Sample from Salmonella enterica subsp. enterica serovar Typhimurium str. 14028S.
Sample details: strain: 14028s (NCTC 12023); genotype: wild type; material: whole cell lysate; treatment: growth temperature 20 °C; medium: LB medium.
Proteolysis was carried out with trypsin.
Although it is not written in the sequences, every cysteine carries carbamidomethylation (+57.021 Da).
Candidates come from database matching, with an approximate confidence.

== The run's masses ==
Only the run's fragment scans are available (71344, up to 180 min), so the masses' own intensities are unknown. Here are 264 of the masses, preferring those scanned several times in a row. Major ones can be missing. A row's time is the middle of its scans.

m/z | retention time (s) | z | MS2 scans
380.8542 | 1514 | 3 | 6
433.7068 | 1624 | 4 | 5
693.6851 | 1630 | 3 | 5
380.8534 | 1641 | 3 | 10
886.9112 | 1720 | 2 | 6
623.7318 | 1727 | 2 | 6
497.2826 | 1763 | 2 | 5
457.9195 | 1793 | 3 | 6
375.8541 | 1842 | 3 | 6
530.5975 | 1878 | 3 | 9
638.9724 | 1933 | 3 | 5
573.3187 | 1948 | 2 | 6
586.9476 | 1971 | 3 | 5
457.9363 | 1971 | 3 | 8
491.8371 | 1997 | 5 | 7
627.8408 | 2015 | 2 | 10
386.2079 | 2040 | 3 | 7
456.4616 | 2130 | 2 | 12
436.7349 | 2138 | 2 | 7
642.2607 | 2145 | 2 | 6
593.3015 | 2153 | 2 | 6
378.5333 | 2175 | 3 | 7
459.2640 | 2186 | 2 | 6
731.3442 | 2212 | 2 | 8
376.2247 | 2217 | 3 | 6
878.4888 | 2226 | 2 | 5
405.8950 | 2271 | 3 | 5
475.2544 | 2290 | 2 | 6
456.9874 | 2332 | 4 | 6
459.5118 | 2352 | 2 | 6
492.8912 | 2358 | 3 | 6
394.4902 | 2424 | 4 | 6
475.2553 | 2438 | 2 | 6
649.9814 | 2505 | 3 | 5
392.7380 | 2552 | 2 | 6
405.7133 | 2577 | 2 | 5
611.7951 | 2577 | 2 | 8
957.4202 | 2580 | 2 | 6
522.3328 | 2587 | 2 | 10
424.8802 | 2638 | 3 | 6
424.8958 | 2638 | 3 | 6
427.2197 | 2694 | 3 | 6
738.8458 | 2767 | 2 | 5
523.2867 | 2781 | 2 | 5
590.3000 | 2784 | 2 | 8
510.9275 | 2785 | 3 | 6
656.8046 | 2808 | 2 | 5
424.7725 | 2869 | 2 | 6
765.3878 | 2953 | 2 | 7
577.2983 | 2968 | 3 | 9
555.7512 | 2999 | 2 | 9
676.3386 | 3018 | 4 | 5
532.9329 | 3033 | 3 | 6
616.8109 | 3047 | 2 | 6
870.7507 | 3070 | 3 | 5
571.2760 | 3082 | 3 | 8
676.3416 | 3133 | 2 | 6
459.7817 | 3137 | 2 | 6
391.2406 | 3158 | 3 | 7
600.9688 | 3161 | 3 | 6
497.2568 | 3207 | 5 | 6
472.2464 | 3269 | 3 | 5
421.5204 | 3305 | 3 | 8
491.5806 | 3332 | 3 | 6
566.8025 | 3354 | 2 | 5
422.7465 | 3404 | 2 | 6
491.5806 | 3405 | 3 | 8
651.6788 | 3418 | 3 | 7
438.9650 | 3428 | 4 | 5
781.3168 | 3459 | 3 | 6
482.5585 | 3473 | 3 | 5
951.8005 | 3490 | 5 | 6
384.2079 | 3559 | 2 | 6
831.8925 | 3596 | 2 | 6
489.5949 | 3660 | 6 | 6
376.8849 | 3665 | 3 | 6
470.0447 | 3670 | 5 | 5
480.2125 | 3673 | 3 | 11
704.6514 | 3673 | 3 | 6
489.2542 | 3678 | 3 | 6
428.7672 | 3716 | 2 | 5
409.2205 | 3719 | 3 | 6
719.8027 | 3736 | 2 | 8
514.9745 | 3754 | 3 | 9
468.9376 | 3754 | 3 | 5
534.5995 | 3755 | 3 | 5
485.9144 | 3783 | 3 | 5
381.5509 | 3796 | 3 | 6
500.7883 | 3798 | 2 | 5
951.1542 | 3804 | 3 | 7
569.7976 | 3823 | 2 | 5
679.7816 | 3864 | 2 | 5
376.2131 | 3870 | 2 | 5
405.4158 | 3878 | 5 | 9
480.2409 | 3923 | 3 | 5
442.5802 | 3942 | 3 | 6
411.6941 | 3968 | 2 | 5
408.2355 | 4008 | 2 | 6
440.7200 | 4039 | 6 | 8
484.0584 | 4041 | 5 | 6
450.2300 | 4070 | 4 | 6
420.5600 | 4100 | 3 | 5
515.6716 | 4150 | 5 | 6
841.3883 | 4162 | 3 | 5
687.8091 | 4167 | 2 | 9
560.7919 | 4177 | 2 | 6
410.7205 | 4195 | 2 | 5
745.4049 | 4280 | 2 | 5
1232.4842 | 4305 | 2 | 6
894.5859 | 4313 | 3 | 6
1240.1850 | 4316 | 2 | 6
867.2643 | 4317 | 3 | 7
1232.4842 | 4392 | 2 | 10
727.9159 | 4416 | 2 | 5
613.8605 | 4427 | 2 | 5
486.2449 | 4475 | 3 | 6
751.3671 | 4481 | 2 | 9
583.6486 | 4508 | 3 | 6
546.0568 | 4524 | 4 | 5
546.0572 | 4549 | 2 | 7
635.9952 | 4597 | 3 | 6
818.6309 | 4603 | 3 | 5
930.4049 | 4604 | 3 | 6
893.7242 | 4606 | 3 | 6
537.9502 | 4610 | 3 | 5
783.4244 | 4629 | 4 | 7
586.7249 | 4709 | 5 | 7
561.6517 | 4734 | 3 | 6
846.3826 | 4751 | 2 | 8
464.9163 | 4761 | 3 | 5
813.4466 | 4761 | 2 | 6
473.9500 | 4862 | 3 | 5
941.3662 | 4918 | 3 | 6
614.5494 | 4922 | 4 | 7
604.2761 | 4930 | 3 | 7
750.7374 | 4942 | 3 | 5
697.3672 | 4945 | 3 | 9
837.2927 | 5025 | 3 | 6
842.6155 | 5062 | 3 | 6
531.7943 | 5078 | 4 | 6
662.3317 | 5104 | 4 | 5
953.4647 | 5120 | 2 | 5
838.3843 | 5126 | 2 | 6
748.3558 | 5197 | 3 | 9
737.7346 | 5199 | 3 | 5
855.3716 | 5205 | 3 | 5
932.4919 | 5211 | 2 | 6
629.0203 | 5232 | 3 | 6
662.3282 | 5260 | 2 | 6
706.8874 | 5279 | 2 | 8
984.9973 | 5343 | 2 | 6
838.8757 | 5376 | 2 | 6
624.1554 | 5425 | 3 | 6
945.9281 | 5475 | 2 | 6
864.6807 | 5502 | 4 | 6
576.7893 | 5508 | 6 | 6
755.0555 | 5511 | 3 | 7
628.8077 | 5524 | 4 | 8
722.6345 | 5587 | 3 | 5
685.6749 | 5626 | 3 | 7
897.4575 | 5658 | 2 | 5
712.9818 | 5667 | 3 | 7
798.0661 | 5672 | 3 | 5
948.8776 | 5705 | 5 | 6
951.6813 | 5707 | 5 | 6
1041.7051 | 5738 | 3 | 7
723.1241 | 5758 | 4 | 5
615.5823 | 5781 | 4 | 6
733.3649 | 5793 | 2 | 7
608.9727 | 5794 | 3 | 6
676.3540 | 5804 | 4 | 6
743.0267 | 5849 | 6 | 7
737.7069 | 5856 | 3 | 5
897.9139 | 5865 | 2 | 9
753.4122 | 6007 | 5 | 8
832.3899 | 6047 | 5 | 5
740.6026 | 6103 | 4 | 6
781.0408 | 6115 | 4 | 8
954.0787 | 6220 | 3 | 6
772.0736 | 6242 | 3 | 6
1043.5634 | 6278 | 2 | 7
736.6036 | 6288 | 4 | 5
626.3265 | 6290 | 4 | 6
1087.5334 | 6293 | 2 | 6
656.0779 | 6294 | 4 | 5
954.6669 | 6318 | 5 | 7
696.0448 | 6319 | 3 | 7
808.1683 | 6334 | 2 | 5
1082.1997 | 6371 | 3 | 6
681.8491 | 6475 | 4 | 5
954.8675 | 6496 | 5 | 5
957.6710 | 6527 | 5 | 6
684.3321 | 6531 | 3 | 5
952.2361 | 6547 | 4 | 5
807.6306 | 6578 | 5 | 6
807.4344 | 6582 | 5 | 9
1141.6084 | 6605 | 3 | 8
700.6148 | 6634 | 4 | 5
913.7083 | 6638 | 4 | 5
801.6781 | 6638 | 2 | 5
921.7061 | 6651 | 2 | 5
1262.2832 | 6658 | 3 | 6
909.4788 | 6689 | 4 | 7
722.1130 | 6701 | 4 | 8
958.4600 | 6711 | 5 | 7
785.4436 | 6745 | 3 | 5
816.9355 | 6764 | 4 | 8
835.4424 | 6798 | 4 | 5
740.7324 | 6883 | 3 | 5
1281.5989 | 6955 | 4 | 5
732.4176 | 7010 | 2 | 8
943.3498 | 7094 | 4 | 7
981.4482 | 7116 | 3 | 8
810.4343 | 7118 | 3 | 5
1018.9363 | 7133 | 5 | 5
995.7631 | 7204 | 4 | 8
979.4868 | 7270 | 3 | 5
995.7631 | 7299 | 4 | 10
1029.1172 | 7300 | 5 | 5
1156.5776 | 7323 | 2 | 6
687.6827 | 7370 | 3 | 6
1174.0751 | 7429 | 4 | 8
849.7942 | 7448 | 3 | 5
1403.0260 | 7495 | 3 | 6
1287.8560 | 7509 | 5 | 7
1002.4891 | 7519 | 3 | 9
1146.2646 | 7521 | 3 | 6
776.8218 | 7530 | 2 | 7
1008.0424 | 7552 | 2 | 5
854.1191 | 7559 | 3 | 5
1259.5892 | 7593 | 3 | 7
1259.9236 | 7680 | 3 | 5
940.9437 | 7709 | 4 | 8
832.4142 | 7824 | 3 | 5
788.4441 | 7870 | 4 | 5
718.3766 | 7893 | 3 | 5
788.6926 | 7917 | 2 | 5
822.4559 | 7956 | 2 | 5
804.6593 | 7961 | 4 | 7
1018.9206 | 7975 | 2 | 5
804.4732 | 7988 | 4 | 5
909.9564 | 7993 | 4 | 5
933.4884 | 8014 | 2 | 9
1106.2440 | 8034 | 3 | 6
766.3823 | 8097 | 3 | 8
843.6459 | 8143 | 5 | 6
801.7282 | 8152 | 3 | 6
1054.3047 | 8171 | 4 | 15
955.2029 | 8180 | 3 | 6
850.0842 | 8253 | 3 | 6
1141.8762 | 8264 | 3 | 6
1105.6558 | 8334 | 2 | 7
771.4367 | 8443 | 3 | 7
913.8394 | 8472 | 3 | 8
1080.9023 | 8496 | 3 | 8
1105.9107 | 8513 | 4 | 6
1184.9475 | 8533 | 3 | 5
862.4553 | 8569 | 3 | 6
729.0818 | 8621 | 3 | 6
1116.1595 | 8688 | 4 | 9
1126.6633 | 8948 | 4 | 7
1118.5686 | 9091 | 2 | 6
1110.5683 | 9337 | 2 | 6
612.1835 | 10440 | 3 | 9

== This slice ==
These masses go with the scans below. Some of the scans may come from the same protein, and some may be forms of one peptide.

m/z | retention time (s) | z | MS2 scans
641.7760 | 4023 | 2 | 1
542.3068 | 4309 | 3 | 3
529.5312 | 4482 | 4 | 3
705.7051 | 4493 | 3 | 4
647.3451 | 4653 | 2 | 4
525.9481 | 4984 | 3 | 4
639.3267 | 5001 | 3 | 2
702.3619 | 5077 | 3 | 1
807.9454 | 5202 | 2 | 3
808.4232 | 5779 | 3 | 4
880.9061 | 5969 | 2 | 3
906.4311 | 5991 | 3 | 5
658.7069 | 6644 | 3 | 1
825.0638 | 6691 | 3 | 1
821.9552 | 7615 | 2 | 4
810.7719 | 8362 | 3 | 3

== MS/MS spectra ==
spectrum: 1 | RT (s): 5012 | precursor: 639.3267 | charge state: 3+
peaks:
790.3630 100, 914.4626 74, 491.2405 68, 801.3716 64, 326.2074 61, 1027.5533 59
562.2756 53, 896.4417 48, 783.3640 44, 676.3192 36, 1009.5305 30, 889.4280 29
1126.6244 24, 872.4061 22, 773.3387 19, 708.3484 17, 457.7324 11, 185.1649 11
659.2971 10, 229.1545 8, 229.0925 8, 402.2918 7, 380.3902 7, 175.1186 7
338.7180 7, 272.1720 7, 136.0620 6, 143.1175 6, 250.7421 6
Match: ETEGRIDILVNNAGVCR
Probability: 99%
Protein: Oxidoreductase UcpA (ucpA, P0A2D1)
Peaks accounted for: 175.1186 [y1], 229.0925 [NN internal], 457.7324 [b8^2], 491.2405 [y4], 562.2756 [y5], 659.2971 [y6-NH3], 676.3192 [y6], 773.3387 [y7-NH3], 783.3640 [b7-H2O], 790.3630 [y7], 801.3716 [b7], 872.4061 [y8-NH3], 889.4280 [y8], 896.4417 [b8-H2O], 914.4626 [b8], 1009.5305 [b9-H2O], 1027.5533 [b9], 1126.6244 [b10]

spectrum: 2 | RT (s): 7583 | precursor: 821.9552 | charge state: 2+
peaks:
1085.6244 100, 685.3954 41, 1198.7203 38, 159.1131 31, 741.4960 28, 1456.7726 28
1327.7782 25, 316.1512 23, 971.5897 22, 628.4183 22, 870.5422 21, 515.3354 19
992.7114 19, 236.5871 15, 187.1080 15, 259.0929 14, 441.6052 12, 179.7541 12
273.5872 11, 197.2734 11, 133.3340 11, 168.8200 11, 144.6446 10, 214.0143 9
Match: SVEELNTELLNLLR
Probability: 99%
Protein: Large ribosomal subunit protein uL29 (rpmC, P66170)
Peaks accounted for: 159.1131 [a2], 187.1080 [b2], 259.0929 [EE internal], 316.1512 [b3], 515.3354 [y4], 628.4183 [y5], 741.4960 [y6], 870.5422 [y7], 971.5897 [y8], 1085.6244 [y9], 1198.7203 [y10], 1327.7782 [y11], 1456.7726 [y12]

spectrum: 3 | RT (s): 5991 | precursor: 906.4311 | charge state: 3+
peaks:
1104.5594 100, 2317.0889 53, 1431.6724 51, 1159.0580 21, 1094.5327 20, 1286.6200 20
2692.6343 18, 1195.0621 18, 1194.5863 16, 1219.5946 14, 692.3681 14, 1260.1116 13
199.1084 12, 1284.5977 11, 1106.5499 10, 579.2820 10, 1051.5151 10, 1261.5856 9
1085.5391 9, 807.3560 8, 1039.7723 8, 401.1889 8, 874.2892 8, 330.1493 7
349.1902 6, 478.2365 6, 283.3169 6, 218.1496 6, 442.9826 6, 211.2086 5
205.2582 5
Match: TPMAESIARQSNPDDPESVLTEMAK
Probability: 99%
Protein: Oxidoreductase UcpA (ucpA, P0A2D1)
Peaks accounted for: 199.1084 [b2], 218.1496 [y2], 330.1493 [b3], 349.1902 [y3], 401.1889 [b4], 478.2365 [y4], 579.2820 [y5], 692.3681 [y6], 807.3560 [b15^2], 1085.5391 [b10], 1094.5327 [y20^2], 1104.5594 [y10], 1159.0580 [y21^2], 1194.5863 [y22^2], 1219.5946 [y11], 1260.1116 [y23^2], 1286.6200 [b12], 1431.6724 [y13], 2317.0889 [y21]

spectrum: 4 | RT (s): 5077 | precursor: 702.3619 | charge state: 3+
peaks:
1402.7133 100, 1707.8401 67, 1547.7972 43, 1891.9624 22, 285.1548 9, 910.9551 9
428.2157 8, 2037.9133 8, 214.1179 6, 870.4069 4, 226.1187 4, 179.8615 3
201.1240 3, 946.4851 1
Match: VNAICPGYVRTPMAESIAR
Probability: 60%
Protein: Oxidoreductase UcpA (ucpA, P0A2D1), if the peptide is right
Peaks accounted for: 201.1240 [SI internal], 214.1179 [b2], 285.1548 [b3], 910.9551 [y16^2], 946.4851 [y17^2], 1547.7972 [y14], 1707.8401 [y15], 1891.9624 [y17]

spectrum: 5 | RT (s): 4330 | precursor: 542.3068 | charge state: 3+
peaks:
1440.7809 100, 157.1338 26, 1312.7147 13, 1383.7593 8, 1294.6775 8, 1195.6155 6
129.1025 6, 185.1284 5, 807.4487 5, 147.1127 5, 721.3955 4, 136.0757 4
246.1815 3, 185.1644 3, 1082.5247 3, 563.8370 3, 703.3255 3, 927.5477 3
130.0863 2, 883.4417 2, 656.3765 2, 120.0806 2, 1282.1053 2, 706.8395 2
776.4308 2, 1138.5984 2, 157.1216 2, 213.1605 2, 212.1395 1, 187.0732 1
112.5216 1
Match: AIGAGELSPRDQALVK
Probability: 90%
Protein: Cytoplasmic protein (yfcL, A0A0F6B4C7)
Peaks accounted for: 129.1025 [y1-H2O], 130.0863 [y1-NH3], 147.1127 [y1], 157.1338 [a2], 185.1284 [b2], 185.1644 [LV-CO internal], 187.0732 [GE internal], 213.1605 [LV internal], 246.1815 [y2], 563.8370 [y10^2], 1195.6155 [b12], 1312.7147 [y12], 1383.7593 [y13], 1440.7809 [y14]

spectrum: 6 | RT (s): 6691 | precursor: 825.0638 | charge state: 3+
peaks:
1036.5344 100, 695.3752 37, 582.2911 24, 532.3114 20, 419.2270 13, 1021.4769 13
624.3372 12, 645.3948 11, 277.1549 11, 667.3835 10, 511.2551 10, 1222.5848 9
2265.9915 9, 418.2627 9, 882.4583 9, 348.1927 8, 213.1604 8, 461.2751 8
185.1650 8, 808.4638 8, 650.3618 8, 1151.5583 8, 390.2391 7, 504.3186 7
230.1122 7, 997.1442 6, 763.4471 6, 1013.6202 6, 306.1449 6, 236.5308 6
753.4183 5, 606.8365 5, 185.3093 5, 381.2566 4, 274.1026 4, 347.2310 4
Match: IVMMSSVTGDMVADPGETAYALSK
Probability: 90%
Protein: Oxidoreductase UcpA (ucpA, P0A2D1)
Peaks accounted for: 185.1650 [a2], 213.1604 [b2], 274.1026 [TGD internal], 306.1449 [AYA internal], 347.2310 [y3], 348.1927 [YAL internal], 418.2627 [y4], 419.2270 [AYAL internal], 753.4183 [y7], 882.4583 [y8], 1021.4769 [b10], 1036.5344 [y10], 1151.5583 [y11], 1222.5848 [y12]

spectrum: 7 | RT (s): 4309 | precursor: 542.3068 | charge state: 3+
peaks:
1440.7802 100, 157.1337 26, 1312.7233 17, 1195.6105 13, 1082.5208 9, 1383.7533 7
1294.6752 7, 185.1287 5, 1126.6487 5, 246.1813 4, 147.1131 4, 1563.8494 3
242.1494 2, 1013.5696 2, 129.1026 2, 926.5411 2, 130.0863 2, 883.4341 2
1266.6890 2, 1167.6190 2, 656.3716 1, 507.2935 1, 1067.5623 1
Same precursor as scan 5 and at about the same time. Shared peaks include that scan's b2, b12, y1, y2, y12, y13 and y14.
Match: AIGAGELSPRDQALVK
Probability: 99%
Protein: Cytoplasmic protein (yfcL, A0A0F6B4C7)
Peaks accounted for: 129.1026 [y1-H2O], 130.0863 [y1-NH3], 147.1131 [y1], 157.1337 [a2], 185.1287 [b2], 242.1494 [b3], 246.1813 [y2], 507.2935 [y9^2], 656.3716 [y6-NH3], 926.5411 [y8], 1013.5696 [y9], 1067.5623 [b11], 1126.6487 [y10], 1167.6190 [a12], 1195.6105 [b12], 1312.7233 [y12], 1383.7533 [y13], 1440.7802 [y14]

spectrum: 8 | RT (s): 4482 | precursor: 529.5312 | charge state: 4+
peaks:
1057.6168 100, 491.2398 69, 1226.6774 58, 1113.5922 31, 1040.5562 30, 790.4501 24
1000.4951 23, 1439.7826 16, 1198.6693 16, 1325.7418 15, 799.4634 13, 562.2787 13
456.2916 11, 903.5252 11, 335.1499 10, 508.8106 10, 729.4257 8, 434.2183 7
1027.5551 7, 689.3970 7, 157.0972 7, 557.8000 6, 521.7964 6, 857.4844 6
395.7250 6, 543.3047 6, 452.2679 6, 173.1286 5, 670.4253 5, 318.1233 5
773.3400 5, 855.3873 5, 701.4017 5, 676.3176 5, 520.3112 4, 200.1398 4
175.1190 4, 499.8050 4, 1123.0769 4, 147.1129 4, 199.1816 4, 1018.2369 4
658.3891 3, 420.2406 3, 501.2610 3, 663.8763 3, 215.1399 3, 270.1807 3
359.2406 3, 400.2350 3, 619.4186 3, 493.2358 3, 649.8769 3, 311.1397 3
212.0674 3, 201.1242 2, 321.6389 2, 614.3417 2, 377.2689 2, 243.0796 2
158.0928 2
Relative to scan 1, the neutral mass is about 199.14 Da heavier. Recurring here: scan 1's y1, y4, y5 and y6. Moved by the same mass: that scan's b8 to 1113.5922 (b10 here), b9 to 1226.6774 (b11 here), b10 to 1325.7418 (b12 here).
Match: AKETEGRIDILVNNAGVCR
Probability: 99%
Protein: Oxidoreductase UcpA (ucpA, P0A2D1)
Peaks accounted for: 157.0972 [GV internal], 158.0928 [y1-NH3], 175.1190 [y1], 200.1398 [b2], 318.1233 [y2-NH3], 335.1499 [y2], 434.2183 [y3], 491.2398 [y4], 562.2787 [y5], 676.3176 [y6], 773.3400 [y7-NH3], 1113.5922 [b10], 1226.6774 [b11], 1325.7418 [b12], 1439.7826 [b13]

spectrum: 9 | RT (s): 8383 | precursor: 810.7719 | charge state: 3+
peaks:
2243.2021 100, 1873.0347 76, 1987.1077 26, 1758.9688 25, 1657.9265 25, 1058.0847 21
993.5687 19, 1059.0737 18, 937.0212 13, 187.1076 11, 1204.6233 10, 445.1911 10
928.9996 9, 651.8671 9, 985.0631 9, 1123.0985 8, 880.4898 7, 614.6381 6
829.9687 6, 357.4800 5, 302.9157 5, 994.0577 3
Relative to scan 2, the neutral mass is about 787.40 Da heavier. Recurring here: scan 2's b2. Shifted by that mass: scan 2's y7 to 1657.9265 (y13 here), y8 to 1758.9688 (y14 here), y9 to 1873.0347 (y15 here).
Match: SVEELNTELLNLLREQFNLR
Probability: 90%
Protein: Large ribosomal subunit protein uL29 (rpmC, P66170)
Peaks accounted for: 187.1076 [b2], 445.1911 [b4], 651.8671 [y10^2], 937.0212 [y15^2], 985.0631 [y16-NH3^2], 993.5687 [y16^2], 1058.0847 [y17^2], 1657.9265 [y13], 1758.9688 [y14], 1873.0347 [y15]

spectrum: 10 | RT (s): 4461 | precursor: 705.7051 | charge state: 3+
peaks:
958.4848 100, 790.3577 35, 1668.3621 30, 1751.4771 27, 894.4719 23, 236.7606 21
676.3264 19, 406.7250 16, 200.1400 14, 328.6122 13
Match: AKETEGRIDILVNNAGVCR
Probability: 60%
Protein: Oxidoreductase UcpA (ucpA, P0A2D1), if the peptide is right
Peaks accounted for: 200.1400 [b2], 676.3264 [y6], 790.3577 [y7], 958.4848 [y17^2]

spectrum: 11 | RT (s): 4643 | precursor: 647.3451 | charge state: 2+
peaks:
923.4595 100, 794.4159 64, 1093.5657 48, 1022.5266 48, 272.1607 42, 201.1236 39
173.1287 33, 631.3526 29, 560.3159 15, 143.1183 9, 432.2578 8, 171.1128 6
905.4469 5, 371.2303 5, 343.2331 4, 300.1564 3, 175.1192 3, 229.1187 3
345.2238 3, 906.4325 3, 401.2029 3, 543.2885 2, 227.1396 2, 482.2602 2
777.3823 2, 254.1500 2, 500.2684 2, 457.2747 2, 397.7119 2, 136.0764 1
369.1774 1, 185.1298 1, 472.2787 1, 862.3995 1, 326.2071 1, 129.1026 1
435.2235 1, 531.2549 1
Match: SLAVEYAQSGIR
Probability: 99%
Protein: Oxidoreductase UcpA (ucpA, P0A2D1)
Peaks accounted for: 136.0764 [Imm-Y], 143.1183 [AV-CO internal], 171.1128 [AV internal], 173.1287 [a2], 175.1192 [y1], 185.1298 [LA internal], 201.1236 [b2], 229.1187 [VE internal], 254.1500 [b3-H2O], 272.1607 [b3], 300.1564 [AVE internal], 343.2331 [a4], 345.2238 [y3], 371.2303 [b4], 397.7119 [y7^2], 432.2578 [y4], 472.2787 [a5], 482.2602 [b5-H2O], 500.2684 [b5], 543.2885 [y5-NH3], 560.3159 [y5], 631.3526 [y6], 777.3823 [y7-NH3], 794.4159 [y7], 905.4469 [y8-H2O], 906.4325 [y8-NH3], 923.4595 [y8], 1022.5266 [y9], 1093.5657 [y10]

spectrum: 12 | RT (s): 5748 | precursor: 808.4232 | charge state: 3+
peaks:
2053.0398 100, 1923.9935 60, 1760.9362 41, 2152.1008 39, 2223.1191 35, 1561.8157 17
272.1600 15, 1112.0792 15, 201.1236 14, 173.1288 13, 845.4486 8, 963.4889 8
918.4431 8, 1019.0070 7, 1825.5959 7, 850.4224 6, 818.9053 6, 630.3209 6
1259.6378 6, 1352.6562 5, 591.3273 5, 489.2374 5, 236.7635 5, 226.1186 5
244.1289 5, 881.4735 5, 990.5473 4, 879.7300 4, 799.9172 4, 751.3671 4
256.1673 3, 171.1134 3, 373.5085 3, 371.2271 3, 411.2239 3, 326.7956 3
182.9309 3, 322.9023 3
Compared with scan 11, the neutral mass is about 1129.57 Da heavier. Recurring here: scan 11's b2, b3 and b4. Moved by the same mass: that scan's y4 to 1561.8157 (y14 here), y6 to 1760.9362 (y16 here), y7 to 1923.9935 (y17 here), y8 to 2053.0398 (y18 here), y9 to 2152.1008 (y19 here).
Match: SLAVEYAQSGIRVNAICPGYVR
Probability: 90%
Protein: Oxidoreductase UcpA (ucpA, P0A2D1)
Peaks accounted for: 171.1134 [AV internal], 173.1288 [a2], 201.1236 [b2], 272.1600 [b3], 371.2271 [b4], 591.3273 [y5], 751.3671 [y6], 845.4486 [y15^2], 918.4431 [y8-NH3], 1112.0792 [y20^2], 1561.8157 [y14], 1760.9362 [y16], 1923.9935 [y17], 2053.0398 [y18], 2152.1008 [y19], 2223.1191 [y20]

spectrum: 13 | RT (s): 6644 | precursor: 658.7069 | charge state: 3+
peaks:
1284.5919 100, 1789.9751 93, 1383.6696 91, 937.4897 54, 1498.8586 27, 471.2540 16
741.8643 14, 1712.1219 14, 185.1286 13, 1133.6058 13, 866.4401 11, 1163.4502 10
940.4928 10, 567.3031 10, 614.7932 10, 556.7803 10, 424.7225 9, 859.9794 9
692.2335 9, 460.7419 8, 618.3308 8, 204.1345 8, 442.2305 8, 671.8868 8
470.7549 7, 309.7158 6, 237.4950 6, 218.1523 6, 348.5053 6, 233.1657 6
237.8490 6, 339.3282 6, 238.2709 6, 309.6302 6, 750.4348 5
Match: AIAGYGVALDLTLRDIQGK
Probability: 90%
Protein: Fumarylacetoacetase-like C-terminal domain-containing protein (ycgM, A0A0F6B2B6)
Peaks accounted for: 185.1286 [b2], 204.1345 [y2], 671.8868 [y12^2], 859.9794 [y16^2], 1498.8586 [y14], 1789.9751 [y17]

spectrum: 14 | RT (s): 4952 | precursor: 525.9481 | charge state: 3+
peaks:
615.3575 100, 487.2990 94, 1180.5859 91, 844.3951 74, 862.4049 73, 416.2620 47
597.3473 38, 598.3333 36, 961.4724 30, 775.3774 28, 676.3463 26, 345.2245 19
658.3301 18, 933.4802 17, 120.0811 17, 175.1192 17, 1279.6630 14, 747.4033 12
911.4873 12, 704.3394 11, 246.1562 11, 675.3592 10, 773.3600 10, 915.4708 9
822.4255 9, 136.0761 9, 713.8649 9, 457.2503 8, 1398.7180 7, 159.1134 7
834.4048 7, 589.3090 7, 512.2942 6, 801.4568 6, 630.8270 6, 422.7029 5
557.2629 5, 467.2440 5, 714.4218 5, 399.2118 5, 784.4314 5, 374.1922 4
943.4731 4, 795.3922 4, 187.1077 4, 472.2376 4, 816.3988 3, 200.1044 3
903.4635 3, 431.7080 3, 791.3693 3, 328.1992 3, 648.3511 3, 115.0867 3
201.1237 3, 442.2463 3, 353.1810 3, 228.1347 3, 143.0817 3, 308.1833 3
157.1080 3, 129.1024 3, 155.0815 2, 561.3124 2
Match: ADVRDFASVQAAVAR
Probability: 99%
Protein: Oxidoreductase UcpA (ucpA, P0A2D1)
Peaks accounted for: 115.0867 [AA-CO internal], 120.0811 [Imm-F], 143.0817 [AA internal], 157.1080 [y1-H2O], 159.1134 [SV-CO internal], 175.1192 [y1], 187.1077 [SV internal], 200.1044 [QA internal], 228.1347 [VQ internal], 246.1562 [y2], 308.1833 [y6^2], 328.1992 [y3-NH3], 345.2245 [y3], 416.2620 [y4], 422.7029 [b8-H2O^2], 431.7080 [b8^2], 442.2463 [b4], 472.2376 [b9-H2O^2], 487.2990 [y5], 557.2629 [b5], 598.3333 [y6-NH3], 615.3575 [y6], 676.3463 [a6], 704.3394 [b6], 714.4218 [y7], 775.3774 [b7], 784.4314 [y8-NH3], 801.4568 [y8], 844.3951 [b8-H2O], 862.4049 [b8], 933.4802 [a9], 943.4731 [b9-H2O], 961.4724 [b9]
Probable co-eluting peptide: RPPGREAFPGDVFYLHSR/4 at m/z 526.03, with 399.2118 [y3], 512.2942 [y4], 675.3592 [y5], 822.4255 [y6], 911.4873 [b8], 1180.5859 [b11], 1279.6630 [b12]

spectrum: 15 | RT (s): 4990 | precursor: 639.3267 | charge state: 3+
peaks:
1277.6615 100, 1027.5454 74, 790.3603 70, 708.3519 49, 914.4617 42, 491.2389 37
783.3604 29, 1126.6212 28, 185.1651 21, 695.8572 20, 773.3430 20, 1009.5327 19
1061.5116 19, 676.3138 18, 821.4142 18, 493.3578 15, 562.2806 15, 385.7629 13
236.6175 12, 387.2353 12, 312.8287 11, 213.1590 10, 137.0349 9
Same precursor as scan 1 and at about the same time. The peaks in common include scan 1's b8, b9, b10, y4, y5, y6 and y7.
Match: ETEGRIDILVNNAGVCR
Probability: 90%
Protein: Oxidoreductase UcpA (ucpA, P0A2D1)
Peaks accounted for: 185.1651 [LV-CO internal], 213.1590 [LV internal], 491.2389 [y4], 562.2806 [y5], 676.3138 [y6], 773.3430 [y7-NH3], 783.3604 [b7-H2O], 790.3603 [y7], 914.4617 [b8], 1009.5327 [b9-H2O], 1027.5454 [b9], 1126.6212 [b10]

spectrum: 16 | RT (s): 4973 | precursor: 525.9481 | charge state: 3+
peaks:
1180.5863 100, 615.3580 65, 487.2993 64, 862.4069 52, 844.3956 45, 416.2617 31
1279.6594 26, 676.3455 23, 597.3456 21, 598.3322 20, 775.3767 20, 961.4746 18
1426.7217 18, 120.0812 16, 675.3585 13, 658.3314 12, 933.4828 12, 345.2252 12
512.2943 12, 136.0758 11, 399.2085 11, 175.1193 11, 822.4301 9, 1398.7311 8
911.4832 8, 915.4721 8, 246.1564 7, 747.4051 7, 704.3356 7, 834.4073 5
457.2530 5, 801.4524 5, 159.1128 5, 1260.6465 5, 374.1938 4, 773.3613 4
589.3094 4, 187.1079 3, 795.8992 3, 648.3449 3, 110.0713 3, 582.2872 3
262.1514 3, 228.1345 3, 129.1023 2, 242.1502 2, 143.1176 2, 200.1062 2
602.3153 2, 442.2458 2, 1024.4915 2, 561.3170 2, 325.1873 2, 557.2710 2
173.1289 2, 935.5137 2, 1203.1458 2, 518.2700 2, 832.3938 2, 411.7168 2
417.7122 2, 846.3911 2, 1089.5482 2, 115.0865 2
The same precursor as scan 14 and at about the same time. Recurring here: scan 14's b9, y1, y2, y3, y4, y5, y6 and y8.
Match: ADVRDFASVQAAVAR
Probability: 99%
Protein: Oxidoreductase UcpA (ucpA, P0A2D1)
Peaks accounted for: 120.0812 [Imm-F], 159.1128 [SV-CO internal], 175.1193 [y1], 187.1079 [SV internal], 228.1345 [VQ internal], 242.1502 [AAV internal], 246.1564 [y2], 345.2252 [y3], 416.2617 [y4], 442.2458 [b4], 487.2993 [y5], 518.2700 [VRDF internal], 557.2710 [b5], 598.3322 [y6-NH3], 615.3580 [y6], 676.3455 [a6], 704.3356 [b6], 775.3767 [b7], 801.4524 [y8], 834.4073 [a8], 844.3956 [b8-H2O], 862.4069 [b8], 933.4828 [a9], 961.4746 [b9]

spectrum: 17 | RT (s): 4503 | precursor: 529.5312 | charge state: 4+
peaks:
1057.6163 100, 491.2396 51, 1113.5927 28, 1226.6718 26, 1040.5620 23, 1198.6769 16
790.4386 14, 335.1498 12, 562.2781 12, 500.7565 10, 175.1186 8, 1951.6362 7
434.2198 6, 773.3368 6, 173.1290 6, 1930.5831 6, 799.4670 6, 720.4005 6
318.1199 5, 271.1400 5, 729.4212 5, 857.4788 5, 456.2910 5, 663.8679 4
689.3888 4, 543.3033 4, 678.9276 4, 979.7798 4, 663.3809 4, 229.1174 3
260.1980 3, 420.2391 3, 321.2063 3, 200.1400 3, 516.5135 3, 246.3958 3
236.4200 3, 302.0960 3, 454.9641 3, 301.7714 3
The same precursor as scan 8 and at about the same time. The peaks in common include that scan's b2, b10, b11, y1, y2, y3, y4 and y5.
Match: AKETEGRIDILVNNAGVCR
Probability: 99%
Protein: Oxidoreductase UcpA (ucpA, P0A2D1)
Peaks accounted for: 175.1186 [y1], 200.1400 [b2], 229.1174 [ID internal], 318.1199 [y2-NH3], 335.1498 [y2], 434.2198 [y3], 491.2396 [y4], 500.7565 [b9^2], 562.2781 [y5], 663.3809 [b12^2], 720.4005 [b13^2], 773.3368 [y7-NH3], 1113.5927 [b10], 1198.6769 [a11], 1226.6718 [b11]

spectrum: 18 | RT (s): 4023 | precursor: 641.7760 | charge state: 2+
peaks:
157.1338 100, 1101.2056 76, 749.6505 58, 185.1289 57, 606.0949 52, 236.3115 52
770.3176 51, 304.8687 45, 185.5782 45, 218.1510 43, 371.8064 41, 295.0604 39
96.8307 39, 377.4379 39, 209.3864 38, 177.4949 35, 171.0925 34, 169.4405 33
Match: no confident match

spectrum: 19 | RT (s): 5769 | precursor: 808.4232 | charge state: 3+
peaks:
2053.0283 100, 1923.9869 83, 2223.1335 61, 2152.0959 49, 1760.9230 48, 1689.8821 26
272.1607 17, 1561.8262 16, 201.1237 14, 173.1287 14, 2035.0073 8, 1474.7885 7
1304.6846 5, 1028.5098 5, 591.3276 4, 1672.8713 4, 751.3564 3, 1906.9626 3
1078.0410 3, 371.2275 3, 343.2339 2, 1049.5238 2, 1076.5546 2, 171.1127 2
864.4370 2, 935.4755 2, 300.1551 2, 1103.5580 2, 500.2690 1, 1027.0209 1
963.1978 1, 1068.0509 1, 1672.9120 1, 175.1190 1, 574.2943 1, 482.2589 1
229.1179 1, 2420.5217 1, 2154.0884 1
Same precursor as scan 12 and at about the same time. Recurring here: that scan's y5, y6, y14, y16, y17, y18, y19 and y20.
Match: SLAVEYAQSGIRVNAICPGYVR
Probability: 99%
Protein: Oxidoreductase UcpA (ucpA, P0A2D1)
Peaks accounted for: 171.1127 [AV internal], 173.1287 [a2], 175.1190 [y1], 201.1237 [b2], 229.1179 [VE internal], 272.1607 [b3], 300.1551 [AVE internal], 343.2339 [a4], 371.2275 [b4], 482.2589 [b5-H2O], 500.2690 [b5], 574.2943 [y5-NH3], 591.3276 [y5], 751.3564 [y6], 864.4370 [y7], 935.4755 [y8], 1027.0209 [y18^2], 1049.5238 [y9], 1068.0509 [y19-NH3^2], 1076.5546 [y19^2], 1103.5580 [y20-NH3^2], 1304.6846 [y11], 1474.7885 [y13], 1561.8262 [y14], 1672.8713 [y15-NH3], 1672.9120 [b16], 1689.8821 [y15], 1760.9230 [y16], 1906.9626 [y17-NH3], 1923.9869 [y17], 2035.0073 [y18-H2O], 2053.0283 [y18], 2152.0959 [y19], 2223.1335 [y20]

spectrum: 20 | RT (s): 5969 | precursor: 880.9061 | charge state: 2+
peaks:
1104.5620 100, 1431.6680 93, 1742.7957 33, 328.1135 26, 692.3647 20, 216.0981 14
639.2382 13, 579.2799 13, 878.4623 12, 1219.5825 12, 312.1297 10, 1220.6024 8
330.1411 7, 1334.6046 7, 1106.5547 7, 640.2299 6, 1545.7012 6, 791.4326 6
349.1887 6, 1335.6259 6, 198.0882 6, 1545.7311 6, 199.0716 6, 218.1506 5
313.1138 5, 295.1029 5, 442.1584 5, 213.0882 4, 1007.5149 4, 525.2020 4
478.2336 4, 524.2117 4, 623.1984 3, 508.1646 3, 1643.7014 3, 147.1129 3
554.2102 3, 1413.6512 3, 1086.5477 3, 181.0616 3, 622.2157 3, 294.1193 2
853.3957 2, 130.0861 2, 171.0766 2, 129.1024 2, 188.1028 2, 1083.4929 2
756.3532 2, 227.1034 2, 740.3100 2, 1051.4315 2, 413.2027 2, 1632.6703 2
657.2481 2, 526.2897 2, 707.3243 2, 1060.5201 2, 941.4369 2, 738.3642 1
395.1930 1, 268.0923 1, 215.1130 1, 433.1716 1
Relative to scan 3, the neutral mass is about 956.47 Da lighter. Shared peaks include scan 3's y2, y3, y4, y5, y6, y10, y11 and y13. Moved by the same mass: scan 3's b12 to 330.1411 (b3 here).
Match: QSNPDDPESVLTEMAK
Probability: 99%
Protein: Oxidoreductase UcpA (ucpA, P0A2D1)
Peaks accounted for: 129.1024 [y1-H2O], 130.0861 [y1-NH3], 147.1129 [y1], 188.1028 [a2], 198.0882 [b2-H2O], 199.0716 [b2-NH3], 213.0882 [PD internal], 216.0981 [b2], 218.1506 [y2], 227.1034 [PE internal], 312.1297 [b3-H2O], 313.1138 [b3-NH3], 328.1135 [PDD internal], 330.1411 [b3], 349.1887 [y3], 413.2027 [PESV internal], 442.1584 [NPDD internal], 478.2336 [y4], 524.2117 [b5-H2O], 526.2897 [PESVL internal], 554.2102 [PDDPE internal], 579.2799 [y5], 639.2382 [b6-H2O], 657.2481 [b6], 692.3647 [y6], 791.4326 [y7], 878.4623 [y8], 1007.5149 [y9], 1051.4315 [b10-H2O], 1086.5477 [y10-H2O], 1104.5620 [y10], 1219.5825 [y11], 1334.6046 [y12], 1413.6512 [y13-H2O], 1431.6680 [y13], 1545.7012 [y14]

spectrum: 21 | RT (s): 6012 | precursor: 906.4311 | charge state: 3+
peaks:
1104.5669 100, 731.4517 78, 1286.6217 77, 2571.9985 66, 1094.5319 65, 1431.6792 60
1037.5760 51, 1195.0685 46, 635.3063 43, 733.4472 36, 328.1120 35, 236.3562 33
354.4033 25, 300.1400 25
The same precursor as scan 3 and at about the same time. Recurring here: that scan's b12, y10, y13 and y20^2.
Match: TPMAESIARQSNPDDPESVLTEMAK
Probability: 60%
Protein: Oxidoreductase UcpA (ucpA, P0A2D1), if the peptide is right
Peaks accounted for: 300.1400 [PMA internal], 328.1120 [PDD internal], 635.3063 [b12-NH3^2], 1094.5319 [y20^2], 1104.5669 [y10], 1286.6217 [b12], 1431.6792 [y13]

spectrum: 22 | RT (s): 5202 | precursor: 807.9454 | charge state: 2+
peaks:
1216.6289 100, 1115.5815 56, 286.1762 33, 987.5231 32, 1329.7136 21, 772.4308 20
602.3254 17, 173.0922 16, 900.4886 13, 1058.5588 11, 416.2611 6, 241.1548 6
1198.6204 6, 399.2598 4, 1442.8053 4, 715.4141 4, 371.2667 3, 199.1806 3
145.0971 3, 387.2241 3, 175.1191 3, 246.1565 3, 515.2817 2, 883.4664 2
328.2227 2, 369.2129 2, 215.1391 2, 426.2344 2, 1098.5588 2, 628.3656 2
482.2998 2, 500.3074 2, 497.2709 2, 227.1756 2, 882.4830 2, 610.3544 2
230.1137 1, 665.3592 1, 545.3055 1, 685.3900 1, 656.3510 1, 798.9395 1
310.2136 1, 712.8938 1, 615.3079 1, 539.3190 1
Match: TALITGASQGIGEGIAR
Probability: 99%
Protein: Oxidoreductase UcpA (ucpA, P0A2D1)
Peaks accounted for: 145.0971 [a2], 173.0922 [b2], 175.1191 [y1], 199.1806 [LI-CO internal], 215.1391 [IT internal], 227.1756 [LI internal], 230.1137 [TGA internal], 246.1565 [y2], 286.1762 [b3], 310.2136 [LIT-H2O internal], 328.2227 [LIT internal], 371.2667 [a4], 399.2598 [b4], 416.2611 [y4], 482.2998 [b5-H2O], 500.3074 [b5], 539.3190 [b6-H2O], 545.3055 [y5], 602.3254 [y6], 610.3544 [b7-H2O], 628.3656 [b7], 656.3510 [y14-H2O^2], 665.3592 [y14^2], 712.8938 [y15-H2O^2], 715.4141 [y7], 772.4308 [y8], 798.9395 [p-H2O^2], 987.5231 [y10], 1058.5588 [y11], 1098.5588 [y12-NH3], 1115.5815 [y12], 1198.6204 [y13-H2O], 1216.6289 [y13], 1329.7136 [y14], 1442.8053 [y15]

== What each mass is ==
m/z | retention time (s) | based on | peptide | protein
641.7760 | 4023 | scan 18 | not assigned | -
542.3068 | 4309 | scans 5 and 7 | AIGAGELSPRDQALVK | yfcL
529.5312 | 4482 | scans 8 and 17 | AKETEGRIDILVNNAGVCR | ucpA
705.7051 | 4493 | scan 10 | AKETEGRIDILVNNAGVCR (uncertain) | ucpA, if the peptide is right
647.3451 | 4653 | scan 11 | SLAVEYAQSGIR | ucpA
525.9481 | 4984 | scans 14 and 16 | ADVRDFASVQAAVAR | ucpA
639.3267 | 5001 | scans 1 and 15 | ETEGRIDILVNNAGVCR | ucpA
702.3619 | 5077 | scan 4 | VNAICPGYVRTPMAESIAR (uncertain) | ucpA, if the peptide is right
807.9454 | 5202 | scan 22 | TALITGASQGIGEGIAR | ucpA
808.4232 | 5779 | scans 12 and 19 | SLAVEYAQSGIRVNAICPGYVR | ucpA
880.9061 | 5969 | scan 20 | QSNPDDPESVLTEMAK | ucpA
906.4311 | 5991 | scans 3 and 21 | TPMAESIARQSNPDDPESVLTEMAK | ucpA
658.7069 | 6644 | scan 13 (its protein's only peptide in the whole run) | AIAGYGVALDLTLRDIQGK | ycgM (rests on one peptide)
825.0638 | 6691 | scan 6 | IVMMSSVTGDMVADPGETAYALSK | ucpA
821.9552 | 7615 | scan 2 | SVEELNTELLNLLR | rpmC
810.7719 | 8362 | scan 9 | SVEELNTELLNLLREQFNLR | rpmC

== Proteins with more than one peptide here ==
- Scans 1, 3, 6, 8, 11, 12, 14, 15, 16, 17, 19, 20 and 22: 9 peptides of Oxidoreductase UcpA (ucpA, P0A2D1). These scans cover residues 8-24, 61-94, 136-159 and 168-214 of its 263 residues. Scans 4, 10 and 21 may belong here too.
- Scans 2 and 9: 2 peptides of Large ribosomal subunit protein uL29 (rpmC, P66170). These scans cover residues 10-29 of its 63 residues.